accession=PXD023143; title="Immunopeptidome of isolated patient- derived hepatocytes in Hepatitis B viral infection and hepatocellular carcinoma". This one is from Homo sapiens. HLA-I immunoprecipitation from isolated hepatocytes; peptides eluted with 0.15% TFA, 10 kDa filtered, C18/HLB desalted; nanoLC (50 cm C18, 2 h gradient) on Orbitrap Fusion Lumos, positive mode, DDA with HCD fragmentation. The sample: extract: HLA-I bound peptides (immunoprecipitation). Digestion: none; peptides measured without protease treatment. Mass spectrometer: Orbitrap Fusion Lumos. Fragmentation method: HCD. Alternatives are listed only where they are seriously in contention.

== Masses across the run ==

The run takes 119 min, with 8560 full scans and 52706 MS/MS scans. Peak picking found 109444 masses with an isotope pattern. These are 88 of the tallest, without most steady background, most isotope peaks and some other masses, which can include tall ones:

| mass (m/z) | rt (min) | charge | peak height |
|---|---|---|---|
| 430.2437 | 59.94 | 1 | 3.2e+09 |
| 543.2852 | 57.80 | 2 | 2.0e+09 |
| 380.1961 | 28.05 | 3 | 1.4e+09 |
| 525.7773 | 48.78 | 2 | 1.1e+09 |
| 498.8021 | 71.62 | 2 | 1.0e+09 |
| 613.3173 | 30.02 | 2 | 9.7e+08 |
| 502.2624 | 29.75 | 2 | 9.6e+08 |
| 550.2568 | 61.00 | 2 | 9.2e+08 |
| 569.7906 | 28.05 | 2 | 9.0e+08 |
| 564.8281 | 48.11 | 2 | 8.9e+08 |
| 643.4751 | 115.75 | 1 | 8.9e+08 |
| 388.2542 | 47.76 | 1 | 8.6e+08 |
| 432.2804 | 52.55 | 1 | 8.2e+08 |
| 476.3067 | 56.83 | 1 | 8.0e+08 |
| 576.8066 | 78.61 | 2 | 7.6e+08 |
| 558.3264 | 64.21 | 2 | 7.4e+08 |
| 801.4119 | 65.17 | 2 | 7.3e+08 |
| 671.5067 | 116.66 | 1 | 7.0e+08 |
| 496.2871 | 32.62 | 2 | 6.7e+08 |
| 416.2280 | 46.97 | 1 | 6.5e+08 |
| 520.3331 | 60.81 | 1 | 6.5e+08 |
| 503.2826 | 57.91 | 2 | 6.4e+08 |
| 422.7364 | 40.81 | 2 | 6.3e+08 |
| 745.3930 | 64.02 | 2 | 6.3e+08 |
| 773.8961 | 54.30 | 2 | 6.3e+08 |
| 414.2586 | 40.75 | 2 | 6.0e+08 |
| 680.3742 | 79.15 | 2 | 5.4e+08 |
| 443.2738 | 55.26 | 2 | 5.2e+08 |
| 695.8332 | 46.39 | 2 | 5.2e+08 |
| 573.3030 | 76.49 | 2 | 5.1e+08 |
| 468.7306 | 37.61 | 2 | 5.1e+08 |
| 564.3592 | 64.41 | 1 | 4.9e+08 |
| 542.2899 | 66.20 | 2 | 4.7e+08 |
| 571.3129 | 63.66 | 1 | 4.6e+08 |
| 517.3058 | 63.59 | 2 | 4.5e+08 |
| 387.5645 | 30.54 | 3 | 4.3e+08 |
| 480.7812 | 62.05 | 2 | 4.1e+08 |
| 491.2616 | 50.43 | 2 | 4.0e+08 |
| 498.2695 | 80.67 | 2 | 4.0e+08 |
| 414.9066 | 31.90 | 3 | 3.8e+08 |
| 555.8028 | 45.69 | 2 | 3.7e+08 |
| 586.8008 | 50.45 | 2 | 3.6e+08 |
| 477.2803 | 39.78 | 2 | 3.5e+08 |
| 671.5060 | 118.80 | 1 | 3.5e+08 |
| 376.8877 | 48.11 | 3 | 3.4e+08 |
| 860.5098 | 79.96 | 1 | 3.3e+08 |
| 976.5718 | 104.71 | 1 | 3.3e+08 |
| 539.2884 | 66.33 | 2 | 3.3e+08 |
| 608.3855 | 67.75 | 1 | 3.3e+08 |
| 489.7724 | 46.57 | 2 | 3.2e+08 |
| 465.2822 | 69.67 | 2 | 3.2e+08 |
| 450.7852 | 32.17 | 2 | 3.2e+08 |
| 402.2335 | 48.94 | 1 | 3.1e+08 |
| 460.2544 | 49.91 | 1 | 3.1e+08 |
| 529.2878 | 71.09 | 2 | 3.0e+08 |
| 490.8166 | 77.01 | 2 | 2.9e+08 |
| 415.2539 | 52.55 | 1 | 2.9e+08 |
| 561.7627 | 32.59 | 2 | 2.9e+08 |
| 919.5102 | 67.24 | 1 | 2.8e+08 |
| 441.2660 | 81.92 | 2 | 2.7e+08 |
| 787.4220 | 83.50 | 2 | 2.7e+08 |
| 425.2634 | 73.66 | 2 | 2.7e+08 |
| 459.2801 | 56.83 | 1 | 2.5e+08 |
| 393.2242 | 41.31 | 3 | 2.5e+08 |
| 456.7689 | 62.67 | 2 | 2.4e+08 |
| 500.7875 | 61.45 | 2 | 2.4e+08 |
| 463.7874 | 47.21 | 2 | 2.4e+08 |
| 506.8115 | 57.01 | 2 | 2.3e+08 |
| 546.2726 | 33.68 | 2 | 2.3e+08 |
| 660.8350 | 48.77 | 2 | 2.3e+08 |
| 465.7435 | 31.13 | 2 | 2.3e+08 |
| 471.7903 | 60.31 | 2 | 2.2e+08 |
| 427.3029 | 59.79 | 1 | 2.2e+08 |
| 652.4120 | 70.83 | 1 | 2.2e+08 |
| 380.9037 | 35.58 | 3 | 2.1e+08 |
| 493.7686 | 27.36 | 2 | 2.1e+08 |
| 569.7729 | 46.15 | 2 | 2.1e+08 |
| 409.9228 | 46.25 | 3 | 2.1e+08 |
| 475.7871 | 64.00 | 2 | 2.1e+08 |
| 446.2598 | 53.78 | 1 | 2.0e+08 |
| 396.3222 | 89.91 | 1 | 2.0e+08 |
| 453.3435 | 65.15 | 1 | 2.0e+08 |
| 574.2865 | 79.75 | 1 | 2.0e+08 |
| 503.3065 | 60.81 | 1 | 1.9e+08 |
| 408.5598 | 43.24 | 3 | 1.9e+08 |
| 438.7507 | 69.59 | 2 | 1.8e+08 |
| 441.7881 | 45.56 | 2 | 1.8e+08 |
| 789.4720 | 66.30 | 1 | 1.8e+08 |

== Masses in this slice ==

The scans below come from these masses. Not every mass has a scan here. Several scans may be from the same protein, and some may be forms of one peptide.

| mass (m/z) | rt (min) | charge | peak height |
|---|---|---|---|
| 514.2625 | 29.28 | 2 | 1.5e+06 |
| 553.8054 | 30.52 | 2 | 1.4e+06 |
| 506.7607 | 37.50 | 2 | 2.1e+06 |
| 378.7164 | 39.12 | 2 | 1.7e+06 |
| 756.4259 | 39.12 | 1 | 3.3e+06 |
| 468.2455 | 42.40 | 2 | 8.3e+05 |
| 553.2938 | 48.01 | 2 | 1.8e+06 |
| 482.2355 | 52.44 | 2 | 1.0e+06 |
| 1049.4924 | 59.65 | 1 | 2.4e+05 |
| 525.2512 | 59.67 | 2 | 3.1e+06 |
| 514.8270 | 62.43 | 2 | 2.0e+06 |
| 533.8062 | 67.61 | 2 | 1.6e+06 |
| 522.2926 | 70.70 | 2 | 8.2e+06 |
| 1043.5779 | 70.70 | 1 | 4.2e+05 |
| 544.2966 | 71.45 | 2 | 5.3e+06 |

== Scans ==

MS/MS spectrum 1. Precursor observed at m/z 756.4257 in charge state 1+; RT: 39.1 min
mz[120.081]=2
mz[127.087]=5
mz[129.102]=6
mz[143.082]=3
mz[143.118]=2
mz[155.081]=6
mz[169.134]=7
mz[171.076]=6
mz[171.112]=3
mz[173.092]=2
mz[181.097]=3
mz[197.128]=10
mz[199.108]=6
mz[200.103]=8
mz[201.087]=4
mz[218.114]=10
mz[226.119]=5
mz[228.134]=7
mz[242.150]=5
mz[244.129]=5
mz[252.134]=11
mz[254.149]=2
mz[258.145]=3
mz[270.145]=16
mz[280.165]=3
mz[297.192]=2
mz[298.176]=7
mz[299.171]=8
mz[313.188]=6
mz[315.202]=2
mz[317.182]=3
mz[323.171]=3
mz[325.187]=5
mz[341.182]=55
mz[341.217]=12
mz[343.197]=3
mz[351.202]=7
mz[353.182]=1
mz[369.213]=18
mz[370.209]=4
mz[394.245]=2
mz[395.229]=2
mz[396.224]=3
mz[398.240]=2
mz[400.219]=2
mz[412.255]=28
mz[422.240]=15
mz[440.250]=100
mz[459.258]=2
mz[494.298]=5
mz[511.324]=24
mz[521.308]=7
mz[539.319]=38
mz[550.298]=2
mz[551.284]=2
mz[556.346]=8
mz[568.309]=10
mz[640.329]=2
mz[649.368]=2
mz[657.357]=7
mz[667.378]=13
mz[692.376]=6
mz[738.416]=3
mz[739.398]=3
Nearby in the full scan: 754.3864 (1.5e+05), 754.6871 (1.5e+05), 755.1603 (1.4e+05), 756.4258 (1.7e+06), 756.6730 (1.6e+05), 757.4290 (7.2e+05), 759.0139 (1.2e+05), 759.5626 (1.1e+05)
Candidate sequences:
#1 VPTAAVQA [0.99]
Fragment annotation: 143.082 int. AA, 143.118 int. AV-CO, 155.081 int. TA-H2O, 169.134 a2, 171.112 int. AV, 173.092 int. TA, 181.097 int. PT-H2O, 197.128 b2, 199.108 int. PT, 200.103 y2-H2O, 218.114 y2, 226.119 int. TAA-H2O, 228.134 int. VQ, 242.150 int. AAV, 244.129 int. TAA, 252.134 int. PTA-H2O, 270.145 int. PTA, 298.176 b3, 299.171 y3-H2O, 317.182 y3, 341.182 int. PTAA, 341.217 a4, 343.197 int. TAAV, 351.202 b4-H2O, 369.213 b4, 370.209 y4-H2O, 412.255 a5, 422.240 b5-H2O, 440.250 b5, 459.258 y5, 511.324 a6, 521.308 b6-H2O, 539.319 b6, 568.309 int. PTAAVQ, 640.329 y7-NH3, 649.368 b7-H2O, 657.357 y7, 667.378 b7, 738.416 prec-H2O, 739.398 prec-NH3

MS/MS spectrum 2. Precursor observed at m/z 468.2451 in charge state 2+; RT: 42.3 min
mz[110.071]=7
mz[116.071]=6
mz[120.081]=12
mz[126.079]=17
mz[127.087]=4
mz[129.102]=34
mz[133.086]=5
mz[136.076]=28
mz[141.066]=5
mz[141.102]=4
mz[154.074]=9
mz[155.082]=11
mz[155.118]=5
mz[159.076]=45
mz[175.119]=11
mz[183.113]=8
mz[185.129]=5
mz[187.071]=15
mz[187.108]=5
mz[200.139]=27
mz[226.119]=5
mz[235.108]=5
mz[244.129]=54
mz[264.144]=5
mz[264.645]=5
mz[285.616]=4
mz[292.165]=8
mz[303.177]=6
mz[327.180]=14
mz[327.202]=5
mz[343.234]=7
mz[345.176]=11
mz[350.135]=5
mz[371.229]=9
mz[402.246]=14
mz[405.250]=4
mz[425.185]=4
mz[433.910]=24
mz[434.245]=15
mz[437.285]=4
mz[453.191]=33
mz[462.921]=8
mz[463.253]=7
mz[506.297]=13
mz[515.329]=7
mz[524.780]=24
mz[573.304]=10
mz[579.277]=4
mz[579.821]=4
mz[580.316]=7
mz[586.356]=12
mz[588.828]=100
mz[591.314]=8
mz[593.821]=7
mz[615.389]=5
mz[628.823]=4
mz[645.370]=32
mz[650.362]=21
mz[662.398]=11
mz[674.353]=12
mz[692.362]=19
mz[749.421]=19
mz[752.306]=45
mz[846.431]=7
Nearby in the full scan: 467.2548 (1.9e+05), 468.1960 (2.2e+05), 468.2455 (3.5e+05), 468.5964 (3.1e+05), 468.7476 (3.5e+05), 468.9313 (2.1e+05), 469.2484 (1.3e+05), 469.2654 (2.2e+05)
Candidate sequences:
#1 DAYKITPGA [0.99]
Fragment annotation: 136.076 imm(Y), 159.076 a2, 187.071 b2, 226.119 y3-H2O, 244.129 y3, 343.234 int. KIT, 345.176 y4, 350.135 b3, 405.250 int. YKI, 506.297 int. YKIT, 573.304 b5-H2O, 586.356 y6, 591.314 b5, 674.353 b6-H2O, 692.362 b6, 749.421 y7, 846.431 b8

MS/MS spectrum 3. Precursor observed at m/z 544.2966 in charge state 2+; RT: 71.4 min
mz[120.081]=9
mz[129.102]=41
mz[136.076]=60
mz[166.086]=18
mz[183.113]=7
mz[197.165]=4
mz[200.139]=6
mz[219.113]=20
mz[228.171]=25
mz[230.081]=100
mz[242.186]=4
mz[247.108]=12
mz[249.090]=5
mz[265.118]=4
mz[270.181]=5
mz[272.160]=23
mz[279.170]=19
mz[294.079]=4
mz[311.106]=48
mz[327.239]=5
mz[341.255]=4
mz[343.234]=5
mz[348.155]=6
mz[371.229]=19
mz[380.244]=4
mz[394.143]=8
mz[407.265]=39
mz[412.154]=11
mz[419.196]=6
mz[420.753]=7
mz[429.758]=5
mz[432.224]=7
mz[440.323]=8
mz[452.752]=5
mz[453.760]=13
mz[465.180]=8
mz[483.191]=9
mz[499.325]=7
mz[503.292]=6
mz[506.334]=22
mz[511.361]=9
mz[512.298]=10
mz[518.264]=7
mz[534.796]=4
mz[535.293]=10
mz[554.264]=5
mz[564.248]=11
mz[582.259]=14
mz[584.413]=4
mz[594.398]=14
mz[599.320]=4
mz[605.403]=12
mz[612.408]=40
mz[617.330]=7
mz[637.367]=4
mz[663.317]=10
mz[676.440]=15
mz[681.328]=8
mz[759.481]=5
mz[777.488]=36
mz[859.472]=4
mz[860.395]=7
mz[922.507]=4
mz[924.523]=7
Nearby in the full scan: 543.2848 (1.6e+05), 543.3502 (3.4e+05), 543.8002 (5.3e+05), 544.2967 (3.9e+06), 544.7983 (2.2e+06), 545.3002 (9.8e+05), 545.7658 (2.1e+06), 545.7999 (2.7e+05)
Candidate sequences:
#1 YM[Oxidation]TAVVKLF [0.99]
Fragment annotation: 120.081 imm(F), 136.076 imm(Y), 166.086 y1, 228.171 int. VK, 242.186 int. KL, 247.108 b2-CH4SO, 249.090 int. M[Oxidation]T, 270.181 int. AVV, 272.160 int. TAV, 279.170 y2, 311.106 b2, 327.239 int. VVK, 341.255 int. VKL, 348.155 b3-CH4SO, 371.229 int. TAVV, 380.244 y7-H2O++, 394.143 b3-H2O, 407.265 y3, 412.154 b3, 419.196 b4-CH4SO, 440.323 int. VVKL, 452.752 b8-H2O++, 453.760 y8-H2O++, 465.180 b4-H2O, 483.191 b4, 506.334 y4, 512.298 prec-CH4SO++, 518.264 b5-CH4SO, 535.293 prec-H2O++, 554.264 a5, 564.248 b5-H2O, 582.259 b5, 605.403 y5, 617.330 b6-CH4SO, 663.317 b6-H2O, 676.440 y6, 681.328 b6, 759.481 y7-H2O, 777.488 y7, 922.507 b8, 924.523 y8

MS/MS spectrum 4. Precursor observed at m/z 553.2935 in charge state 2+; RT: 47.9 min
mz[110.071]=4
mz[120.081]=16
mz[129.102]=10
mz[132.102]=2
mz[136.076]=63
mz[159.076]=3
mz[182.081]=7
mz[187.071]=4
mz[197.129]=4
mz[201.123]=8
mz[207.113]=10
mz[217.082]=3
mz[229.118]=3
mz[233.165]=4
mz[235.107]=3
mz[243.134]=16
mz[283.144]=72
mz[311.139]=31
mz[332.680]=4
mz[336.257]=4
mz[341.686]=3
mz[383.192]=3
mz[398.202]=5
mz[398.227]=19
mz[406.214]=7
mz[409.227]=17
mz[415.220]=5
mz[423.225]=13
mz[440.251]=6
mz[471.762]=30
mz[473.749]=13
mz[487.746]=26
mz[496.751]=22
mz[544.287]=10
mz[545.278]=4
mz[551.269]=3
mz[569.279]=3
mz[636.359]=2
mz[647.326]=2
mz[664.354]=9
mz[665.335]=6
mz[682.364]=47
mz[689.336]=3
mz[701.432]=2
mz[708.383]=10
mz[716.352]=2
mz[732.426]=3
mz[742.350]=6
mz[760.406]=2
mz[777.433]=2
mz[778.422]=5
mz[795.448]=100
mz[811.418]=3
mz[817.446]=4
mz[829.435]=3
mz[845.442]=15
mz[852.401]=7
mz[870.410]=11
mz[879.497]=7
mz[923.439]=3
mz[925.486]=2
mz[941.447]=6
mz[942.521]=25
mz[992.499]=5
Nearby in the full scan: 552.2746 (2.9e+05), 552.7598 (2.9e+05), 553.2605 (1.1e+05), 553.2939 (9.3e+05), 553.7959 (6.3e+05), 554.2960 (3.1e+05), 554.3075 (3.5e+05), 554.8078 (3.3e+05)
Candidate sequences:
#1 YFLQRHEL [0.99]
Fragment annotation: 110.071 imm(H), 120.081 imm(F), 132.102 y1, 136.076 imm(Y), 243.134 y2-H2O, 283.144 a2, 311.139 b2, 332.680 y5-H2O++, 341.686 y5++, 398.202 y3, 398.227 y6++, 406.214 b3-H2O, 423.225 b6++, 471.762 y7++, 487.746 b7++, 544.287 prec-H2O++, 551.269 int. QRHE, 664.354 y5-H2O, 665.335 y5-NH3, 682.364 y5, 708.383 b5, 777.433 y6-H2O, 778.422 y6-NH3, 795.448 y6, 817.446 a6, 845.442 b6, 925.486 y7-NH3, 942.521 y7

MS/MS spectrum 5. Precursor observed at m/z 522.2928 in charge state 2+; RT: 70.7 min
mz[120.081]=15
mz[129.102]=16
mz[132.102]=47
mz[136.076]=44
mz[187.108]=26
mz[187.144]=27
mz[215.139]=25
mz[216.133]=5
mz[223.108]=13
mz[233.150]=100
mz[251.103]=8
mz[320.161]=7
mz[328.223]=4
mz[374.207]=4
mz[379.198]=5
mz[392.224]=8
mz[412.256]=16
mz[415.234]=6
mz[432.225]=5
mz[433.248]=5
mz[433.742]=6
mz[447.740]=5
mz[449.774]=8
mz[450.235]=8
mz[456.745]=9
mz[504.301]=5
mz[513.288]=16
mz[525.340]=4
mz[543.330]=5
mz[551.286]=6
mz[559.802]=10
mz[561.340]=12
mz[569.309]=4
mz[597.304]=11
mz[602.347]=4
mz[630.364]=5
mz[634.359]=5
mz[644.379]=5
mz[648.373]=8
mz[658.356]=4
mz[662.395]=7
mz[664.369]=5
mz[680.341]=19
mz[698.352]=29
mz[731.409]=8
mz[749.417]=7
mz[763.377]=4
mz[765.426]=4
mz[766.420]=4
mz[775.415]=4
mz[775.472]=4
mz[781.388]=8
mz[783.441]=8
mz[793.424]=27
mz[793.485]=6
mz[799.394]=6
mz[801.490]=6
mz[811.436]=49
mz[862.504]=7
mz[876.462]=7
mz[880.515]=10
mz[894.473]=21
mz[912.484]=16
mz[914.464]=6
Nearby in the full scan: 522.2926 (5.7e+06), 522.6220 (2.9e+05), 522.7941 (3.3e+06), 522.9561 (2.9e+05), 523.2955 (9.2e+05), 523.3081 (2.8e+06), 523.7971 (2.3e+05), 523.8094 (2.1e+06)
Candidate sequences:
#1 YSKAFTLTI [0.99]
Fragment annotation: 120.081 imm(F), 132.102 y1, 136.076 imm(Y), 215.139 y2-H2O, 216.133 int. SK, 223.108 a2, 233.150 y2, 251.103 b2, 320.161 int. AFT, 328.223 y3-H2O, 379.198 b3, 432.225 b4-H2O, 433.248 int. AFTL, 447.740 b8-H2O++, 450.235 b4, 456.745 b8++, 513.288 prec-H2O++, 569.309 a5, 597.304 b5, 680.341 b6-H2O, 698.352 b6, 775.472 y7-H2O, 783.441 a7, 793.424 b7-H2O, 793.485 y7, 811.436 b7, 862.504 y8-H2O, 880.515 y8, 894.473 b8-H2O, 912.484 b8

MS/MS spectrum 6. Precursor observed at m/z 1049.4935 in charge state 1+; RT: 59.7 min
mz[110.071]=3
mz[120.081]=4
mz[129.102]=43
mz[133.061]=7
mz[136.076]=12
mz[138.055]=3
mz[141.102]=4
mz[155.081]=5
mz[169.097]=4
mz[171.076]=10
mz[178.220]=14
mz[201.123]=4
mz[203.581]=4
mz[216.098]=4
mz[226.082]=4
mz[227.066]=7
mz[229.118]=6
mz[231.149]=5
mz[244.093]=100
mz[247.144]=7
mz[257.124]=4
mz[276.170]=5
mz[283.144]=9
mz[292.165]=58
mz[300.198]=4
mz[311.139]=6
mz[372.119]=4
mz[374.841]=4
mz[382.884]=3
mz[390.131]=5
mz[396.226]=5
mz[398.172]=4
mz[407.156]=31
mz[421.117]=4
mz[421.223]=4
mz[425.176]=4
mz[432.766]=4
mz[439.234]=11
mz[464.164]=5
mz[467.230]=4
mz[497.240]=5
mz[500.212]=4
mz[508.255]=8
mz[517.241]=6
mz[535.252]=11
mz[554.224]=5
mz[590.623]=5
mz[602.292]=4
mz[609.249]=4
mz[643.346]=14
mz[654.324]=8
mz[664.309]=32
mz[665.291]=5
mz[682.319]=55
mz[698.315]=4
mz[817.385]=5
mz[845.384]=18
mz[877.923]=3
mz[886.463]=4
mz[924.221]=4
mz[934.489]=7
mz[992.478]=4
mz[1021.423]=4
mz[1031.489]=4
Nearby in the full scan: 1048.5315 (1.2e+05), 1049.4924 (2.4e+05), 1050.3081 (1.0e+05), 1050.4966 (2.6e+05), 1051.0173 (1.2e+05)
Candidate sequences:
#1 DQYKFYSV [0.99]
Fragment annotation: 120.081 imm(F), 136.076 imm(Y), 216.098 a2, 244.093 b2, 276.170 int. KF, 283.144 int. FY-CO, 292.165 int. YK, 311.139 int. FY, 398.172 int. FYS, 407.156 b3, 439.234 int. YKF, 497.240 y4-H2O, 517.241 b4-H2O, 535.252 b4, 643.346 y5, 654.324 a5, 664.309 b5-H2O, 665.291 b5-NH3, 682.319 b5, 817.385 a6, 845.384 b6, 1031.489 prec-H2O

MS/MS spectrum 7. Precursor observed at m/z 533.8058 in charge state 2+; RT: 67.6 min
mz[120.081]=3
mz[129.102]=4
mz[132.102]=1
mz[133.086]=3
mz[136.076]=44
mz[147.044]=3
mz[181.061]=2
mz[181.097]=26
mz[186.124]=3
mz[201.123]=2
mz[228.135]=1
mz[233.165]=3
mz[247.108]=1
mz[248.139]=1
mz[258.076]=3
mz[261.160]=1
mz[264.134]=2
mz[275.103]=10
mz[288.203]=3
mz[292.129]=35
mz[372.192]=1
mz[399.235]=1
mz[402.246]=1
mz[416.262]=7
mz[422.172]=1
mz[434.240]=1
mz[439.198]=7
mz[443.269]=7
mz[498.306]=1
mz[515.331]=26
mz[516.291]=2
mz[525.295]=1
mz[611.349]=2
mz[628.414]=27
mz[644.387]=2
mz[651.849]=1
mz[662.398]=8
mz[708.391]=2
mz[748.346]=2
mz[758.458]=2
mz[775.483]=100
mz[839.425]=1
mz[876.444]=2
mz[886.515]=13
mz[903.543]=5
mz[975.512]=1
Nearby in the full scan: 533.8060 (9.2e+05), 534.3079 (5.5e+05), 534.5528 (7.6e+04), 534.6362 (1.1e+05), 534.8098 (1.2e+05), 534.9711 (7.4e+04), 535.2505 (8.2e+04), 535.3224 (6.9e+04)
Candidate sequences:
#1 YQFIVQRI [0.99]
Fragment annotation: 120.081 imm(F), 132.102 y1, 136.076 imm(Y), 228.135 int. VQ, 233.165 int. FI-CO, 261.160 int. FI, 264.134 a2, 275.103 b2-NH3, 288.203 y2, 292.129 b2, 399.235 y3-NH3, 416.262 y3, 422.172 b3-NH3, 439.198 b3, 498.306 y4-NH3, 515.331 y4, 525.295 prec-NH3++, 628.414 y5, 758.458 y6-NH3, 775.483 y6, 886.515 y7-NH3, 903.543 y7

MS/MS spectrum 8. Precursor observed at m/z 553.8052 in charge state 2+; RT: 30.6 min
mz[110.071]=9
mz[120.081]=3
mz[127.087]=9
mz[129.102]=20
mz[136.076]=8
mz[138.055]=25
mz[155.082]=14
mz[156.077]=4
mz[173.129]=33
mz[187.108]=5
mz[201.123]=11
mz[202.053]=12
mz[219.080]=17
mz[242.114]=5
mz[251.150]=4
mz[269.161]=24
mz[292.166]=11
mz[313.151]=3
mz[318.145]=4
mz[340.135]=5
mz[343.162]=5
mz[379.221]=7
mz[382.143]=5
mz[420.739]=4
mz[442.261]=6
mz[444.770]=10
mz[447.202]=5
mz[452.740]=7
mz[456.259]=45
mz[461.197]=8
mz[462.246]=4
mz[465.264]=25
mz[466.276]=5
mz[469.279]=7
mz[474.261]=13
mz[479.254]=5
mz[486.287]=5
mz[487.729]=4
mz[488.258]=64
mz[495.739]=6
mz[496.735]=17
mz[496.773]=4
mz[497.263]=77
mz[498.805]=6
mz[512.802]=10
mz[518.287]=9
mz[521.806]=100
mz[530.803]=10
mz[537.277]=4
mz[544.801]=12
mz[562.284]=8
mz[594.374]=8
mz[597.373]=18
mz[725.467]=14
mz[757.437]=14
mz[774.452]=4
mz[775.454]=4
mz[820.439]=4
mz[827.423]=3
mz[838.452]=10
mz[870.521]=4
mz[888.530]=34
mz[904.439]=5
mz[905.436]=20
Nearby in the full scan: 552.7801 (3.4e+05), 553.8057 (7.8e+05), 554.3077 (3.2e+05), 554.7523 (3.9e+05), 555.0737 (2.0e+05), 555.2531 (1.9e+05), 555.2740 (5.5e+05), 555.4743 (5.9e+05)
Candidate sequences:
#1 AM[Oxidation]YKKSLHI [0.99]
Fragment annotation: 110.071 imm(H), 136.076 imm(Y), 155.082 b2-CH4SO, 219.080 b2, 251.150 y2-H2O, 269.161 y2, 318.145 b3-CH4SO, 382.143 b3, 444.770 y7++, 466.276 int. KSLH, 469.279 y4, 479.254 b8-H2O++, 486.287 y8-CH4SO++, 488.258 b8++, 518.287 y8++, 521.806 prec-CH4SO++, 544.801 prec-H2O++, 597.373 y5, 725.467 y6, 774.452 b7-CH4SO, 820.439 b7-H2O, 838.452 b7, 870.521 y7-H2O, 888.530 y7

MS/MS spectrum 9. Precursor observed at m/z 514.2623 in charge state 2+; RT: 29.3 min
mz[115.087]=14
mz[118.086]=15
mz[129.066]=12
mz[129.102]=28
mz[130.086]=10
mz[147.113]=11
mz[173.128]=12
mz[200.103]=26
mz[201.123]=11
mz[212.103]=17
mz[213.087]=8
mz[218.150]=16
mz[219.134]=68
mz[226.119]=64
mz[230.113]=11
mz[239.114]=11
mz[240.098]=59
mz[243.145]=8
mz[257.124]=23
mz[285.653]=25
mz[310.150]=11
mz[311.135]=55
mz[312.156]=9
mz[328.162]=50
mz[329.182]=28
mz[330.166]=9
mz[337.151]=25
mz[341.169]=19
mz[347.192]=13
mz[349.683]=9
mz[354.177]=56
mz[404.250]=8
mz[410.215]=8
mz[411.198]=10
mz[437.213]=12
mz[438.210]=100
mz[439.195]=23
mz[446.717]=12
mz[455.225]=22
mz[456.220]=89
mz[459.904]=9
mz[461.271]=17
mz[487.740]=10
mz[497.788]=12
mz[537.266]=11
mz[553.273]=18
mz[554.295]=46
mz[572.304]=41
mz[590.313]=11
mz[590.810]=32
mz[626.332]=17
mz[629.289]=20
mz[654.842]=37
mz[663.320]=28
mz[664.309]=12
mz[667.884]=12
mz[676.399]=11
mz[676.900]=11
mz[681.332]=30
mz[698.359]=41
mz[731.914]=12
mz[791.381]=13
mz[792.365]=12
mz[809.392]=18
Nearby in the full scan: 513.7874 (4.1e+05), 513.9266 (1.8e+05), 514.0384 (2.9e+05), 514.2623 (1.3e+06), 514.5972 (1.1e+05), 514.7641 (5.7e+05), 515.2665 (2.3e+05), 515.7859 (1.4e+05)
Candidate sequences:
#1 QQAQPQQTV [0.99]
Fragment annotation: 118.086 y1, 200.103 int. QA, 201.123 y2-H2O, 212.103 int. QT-H2O, 219.134 y2, 226.119 int. QP, 230.113 int. QT, 239.114 b2-H2O, 240.098 b2-NH3, 257.124 b2, 310.150 b3-H2O, 311.135 b3-NH3, 328.162 b3, 329.182 y3-H2O, 330.166 y3-NH3, 347.192 y3, 354.177 int. QPQ, 438.210 b4-H2O, 439.195 b4-NH3, 455.225 int. PQQT, 456.220 b4, 553.273 b5, 554.295 y5-H2O, 572.304 y5, 663.320 b6-H2O, 664.309 b6-NH3, 681.332 b6, 791.381 b7-H2O, 792.365 b7-NH3, 809.392 b7

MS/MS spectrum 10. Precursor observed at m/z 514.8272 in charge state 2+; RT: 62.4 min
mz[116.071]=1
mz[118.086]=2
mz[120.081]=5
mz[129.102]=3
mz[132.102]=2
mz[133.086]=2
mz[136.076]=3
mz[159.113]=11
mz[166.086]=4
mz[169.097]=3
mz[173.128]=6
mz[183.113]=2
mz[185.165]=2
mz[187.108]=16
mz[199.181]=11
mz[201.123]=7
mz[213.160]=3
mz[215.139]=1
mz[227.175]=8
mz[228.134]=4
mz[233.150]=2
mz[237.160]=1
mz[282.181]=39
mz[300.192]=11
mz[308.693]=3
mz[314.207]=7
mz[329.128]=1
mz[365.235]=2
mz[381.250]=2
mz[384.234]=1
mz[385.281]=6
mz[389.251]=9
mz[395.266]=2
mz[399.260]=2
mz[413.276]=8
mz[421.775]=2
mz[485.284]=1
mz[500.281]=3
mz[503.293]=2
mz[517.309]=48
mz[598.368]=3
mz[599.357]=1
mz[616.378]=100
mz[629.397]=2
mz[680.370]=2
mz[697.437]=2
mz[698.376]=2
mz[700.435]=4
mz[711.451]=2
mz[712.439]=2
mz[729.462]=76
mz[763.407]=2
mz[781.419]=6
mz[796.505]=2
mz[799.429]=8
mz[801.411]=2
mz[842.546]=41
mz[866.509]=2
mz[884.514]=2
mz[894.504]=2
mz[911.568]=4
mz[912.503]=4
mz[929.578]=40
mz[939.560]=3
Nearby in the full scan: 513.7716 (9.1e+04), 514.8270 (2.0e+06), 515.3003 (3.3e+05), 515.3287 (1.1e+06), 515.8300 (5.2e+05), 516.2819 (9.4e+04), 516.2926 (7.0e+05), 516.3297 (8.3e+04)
Candidate sequences:
#1 VSLLVQRTI [0.99]
Fragment annotation: 132.102 y1, 159.113 a2, 169.097 b2-H2O, 173.128 int. SL-CO, 183.113 int. SL-H2O, 185.165 int. LV-CO, 187.108 b2, 199.181 int. LL-CO, 201.123 int. SL, 213.160 int. LV, 215.139 y2-H2O, 227.175 int. LL, 228.134 int. VQ, 233.150 y2, 282.181 b3-H2O, 300.192 b3, 308.693 y5++, 314.207 int. SLL, 365.235 y6++, 384.234 int. VQR, 385.281 a4, 389.251 y3, 395.266 b4-H2O, 413.276 b4, 421.775 y7++, 485.284 int. VQRT, 500.281 y4-NH3, 517.309 y4, 598.368 y5-H2O, 599.357 y5-NH3, 616.378 y5, 711.451 y6-H2O, 712.439 y6-NH3, 729.462 y6, 796.505 b7, 842.546 y7, 911.568 y8-H2O, 929.578 y8

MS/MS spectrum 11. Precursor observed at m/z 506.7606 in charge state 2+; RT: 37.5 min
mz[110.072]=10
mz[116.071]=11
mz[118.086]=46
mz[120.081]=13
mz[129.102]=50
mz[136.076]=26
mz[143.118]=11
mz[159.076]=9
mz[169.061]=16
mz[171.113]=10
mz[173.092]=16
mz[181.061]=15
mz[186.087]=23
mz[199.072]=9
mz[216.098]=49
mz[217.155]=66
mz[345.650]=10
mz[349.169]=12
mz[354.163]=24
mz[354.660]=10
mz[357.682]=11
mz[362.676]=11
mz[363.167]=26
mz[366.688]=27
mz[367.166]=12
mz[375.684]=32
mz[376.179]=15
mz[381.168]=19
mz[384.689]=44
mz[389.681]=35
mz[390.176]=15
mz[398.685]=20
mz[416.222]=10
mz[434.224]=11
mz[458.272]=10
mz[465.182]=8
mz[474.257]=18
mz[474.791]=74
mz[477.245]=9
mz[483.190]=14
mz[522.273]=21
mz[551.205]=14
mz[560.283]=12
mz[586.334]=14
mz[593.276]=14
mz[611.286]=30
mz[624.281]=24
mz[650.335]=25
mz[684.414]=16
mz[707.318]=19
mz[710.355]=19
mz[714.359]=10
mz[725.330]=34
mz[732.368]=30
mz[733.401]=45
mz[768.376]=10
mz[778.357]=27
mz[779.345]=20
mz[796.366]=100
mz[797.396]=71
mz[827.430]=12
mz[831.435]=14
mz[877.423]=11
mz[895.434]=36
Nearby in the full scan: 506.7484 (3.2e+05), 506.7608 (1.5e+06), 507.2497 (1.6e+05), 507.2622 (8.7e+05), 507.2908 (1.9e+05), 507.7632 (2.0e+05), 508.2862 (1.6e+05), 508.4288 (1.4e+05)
Candidate sequences:
#1 GQKYM[Oxidation]TAVV [0.99]
Fragment annotation: 118.086 y1, 136.076 imm(Y), 143.118 int. AV-CO, 169.061 b2-NH3, 171.113 int. AV, 173.092 int. TA, 186.087 b2, 217.155 y2, 354.163 b6-H2O++, 363.167 b6++, 389.681 b7-H2O++, 390.176 b7-NH3++, 398.685 b7++, 477.245 b4, 483.190 int. YM[Oxidation]TA, 560.283 b5-CH4SO, 624.281 b5, 707.318 b6-H2O, 725.330 b6, 732.368 b7-CH4SO, 768.376 a7, 778.357 b7-H2O, 779.345 b7-NH3, 796.366 b7, 827.430 y7, 831.435 b8-CH4SO, 877.423 b8-H2O, 895.434 b8

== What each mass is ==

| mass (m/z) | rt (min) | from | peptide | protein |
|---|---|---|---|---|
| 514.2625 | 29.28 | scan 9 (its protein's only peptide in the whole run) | QQAQPQQTV | GTF2A1 (rests on one peptide) |
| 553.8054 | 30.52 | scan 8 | AM[Oxidation]YKKSLHI | STK10 |
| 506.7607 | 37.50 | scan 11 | GQKYM[Oxidation]TAVV | CYBA |
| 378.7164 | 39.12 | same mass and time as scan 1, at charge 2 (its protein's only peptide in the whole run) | VPTAAVQA | IFI30 (rests on one peptide) |
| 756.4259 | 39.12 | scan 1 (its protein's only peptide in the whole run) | VPTAAVQA | IFI30 (rests on one peptide) |
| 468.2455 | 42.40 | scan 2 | DAYKITPGA | CNP |
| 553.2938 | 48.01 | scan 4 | YFLQRHEL | STK10 |
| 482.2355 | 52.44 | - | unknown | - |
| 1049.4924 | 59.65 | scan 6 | DQYKFYSV | NDUFA4 |
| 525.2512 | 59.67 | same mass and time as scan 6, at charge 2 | DQYKFYSV | NDUFA4 |
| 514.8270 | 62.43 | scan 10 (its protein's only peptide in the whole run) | VSLLVQRTI | RPL7L1 (rests on one peptide) |
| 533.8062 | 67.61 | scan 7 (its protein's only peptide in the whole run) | YQFIVQRI | SLC36A1 (rests on one peptide) |
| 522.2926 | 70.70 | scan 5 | YSKAFTLTI | CNP |
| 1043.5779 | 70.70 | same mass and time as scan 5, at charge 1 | YSKAFTLTI | CNP |
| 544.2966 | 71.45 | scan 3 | YM[Oxidation]TAVVKLF | CYBA |

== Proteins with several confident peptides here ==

- Scans 2 and 5: 2 peptides of 2',3'-cyclic-nucleotide 3'-phosphodiesterase (CNP, P09543). These scans cover residues 84-92 and 278-286 of its 421 residues.
- Scans 3 and 11: 2 peptides of Cytochrome b-245 light chain (CYBA, P13498). These scans cover residues 69-80 of its 195 residues.
- Scans 4 and 8: 2 peptides of Serine/threonine-protein kinase 10 (STK10, O94804). These scans cover residues 766-773 and 819-827 of its 968 residues.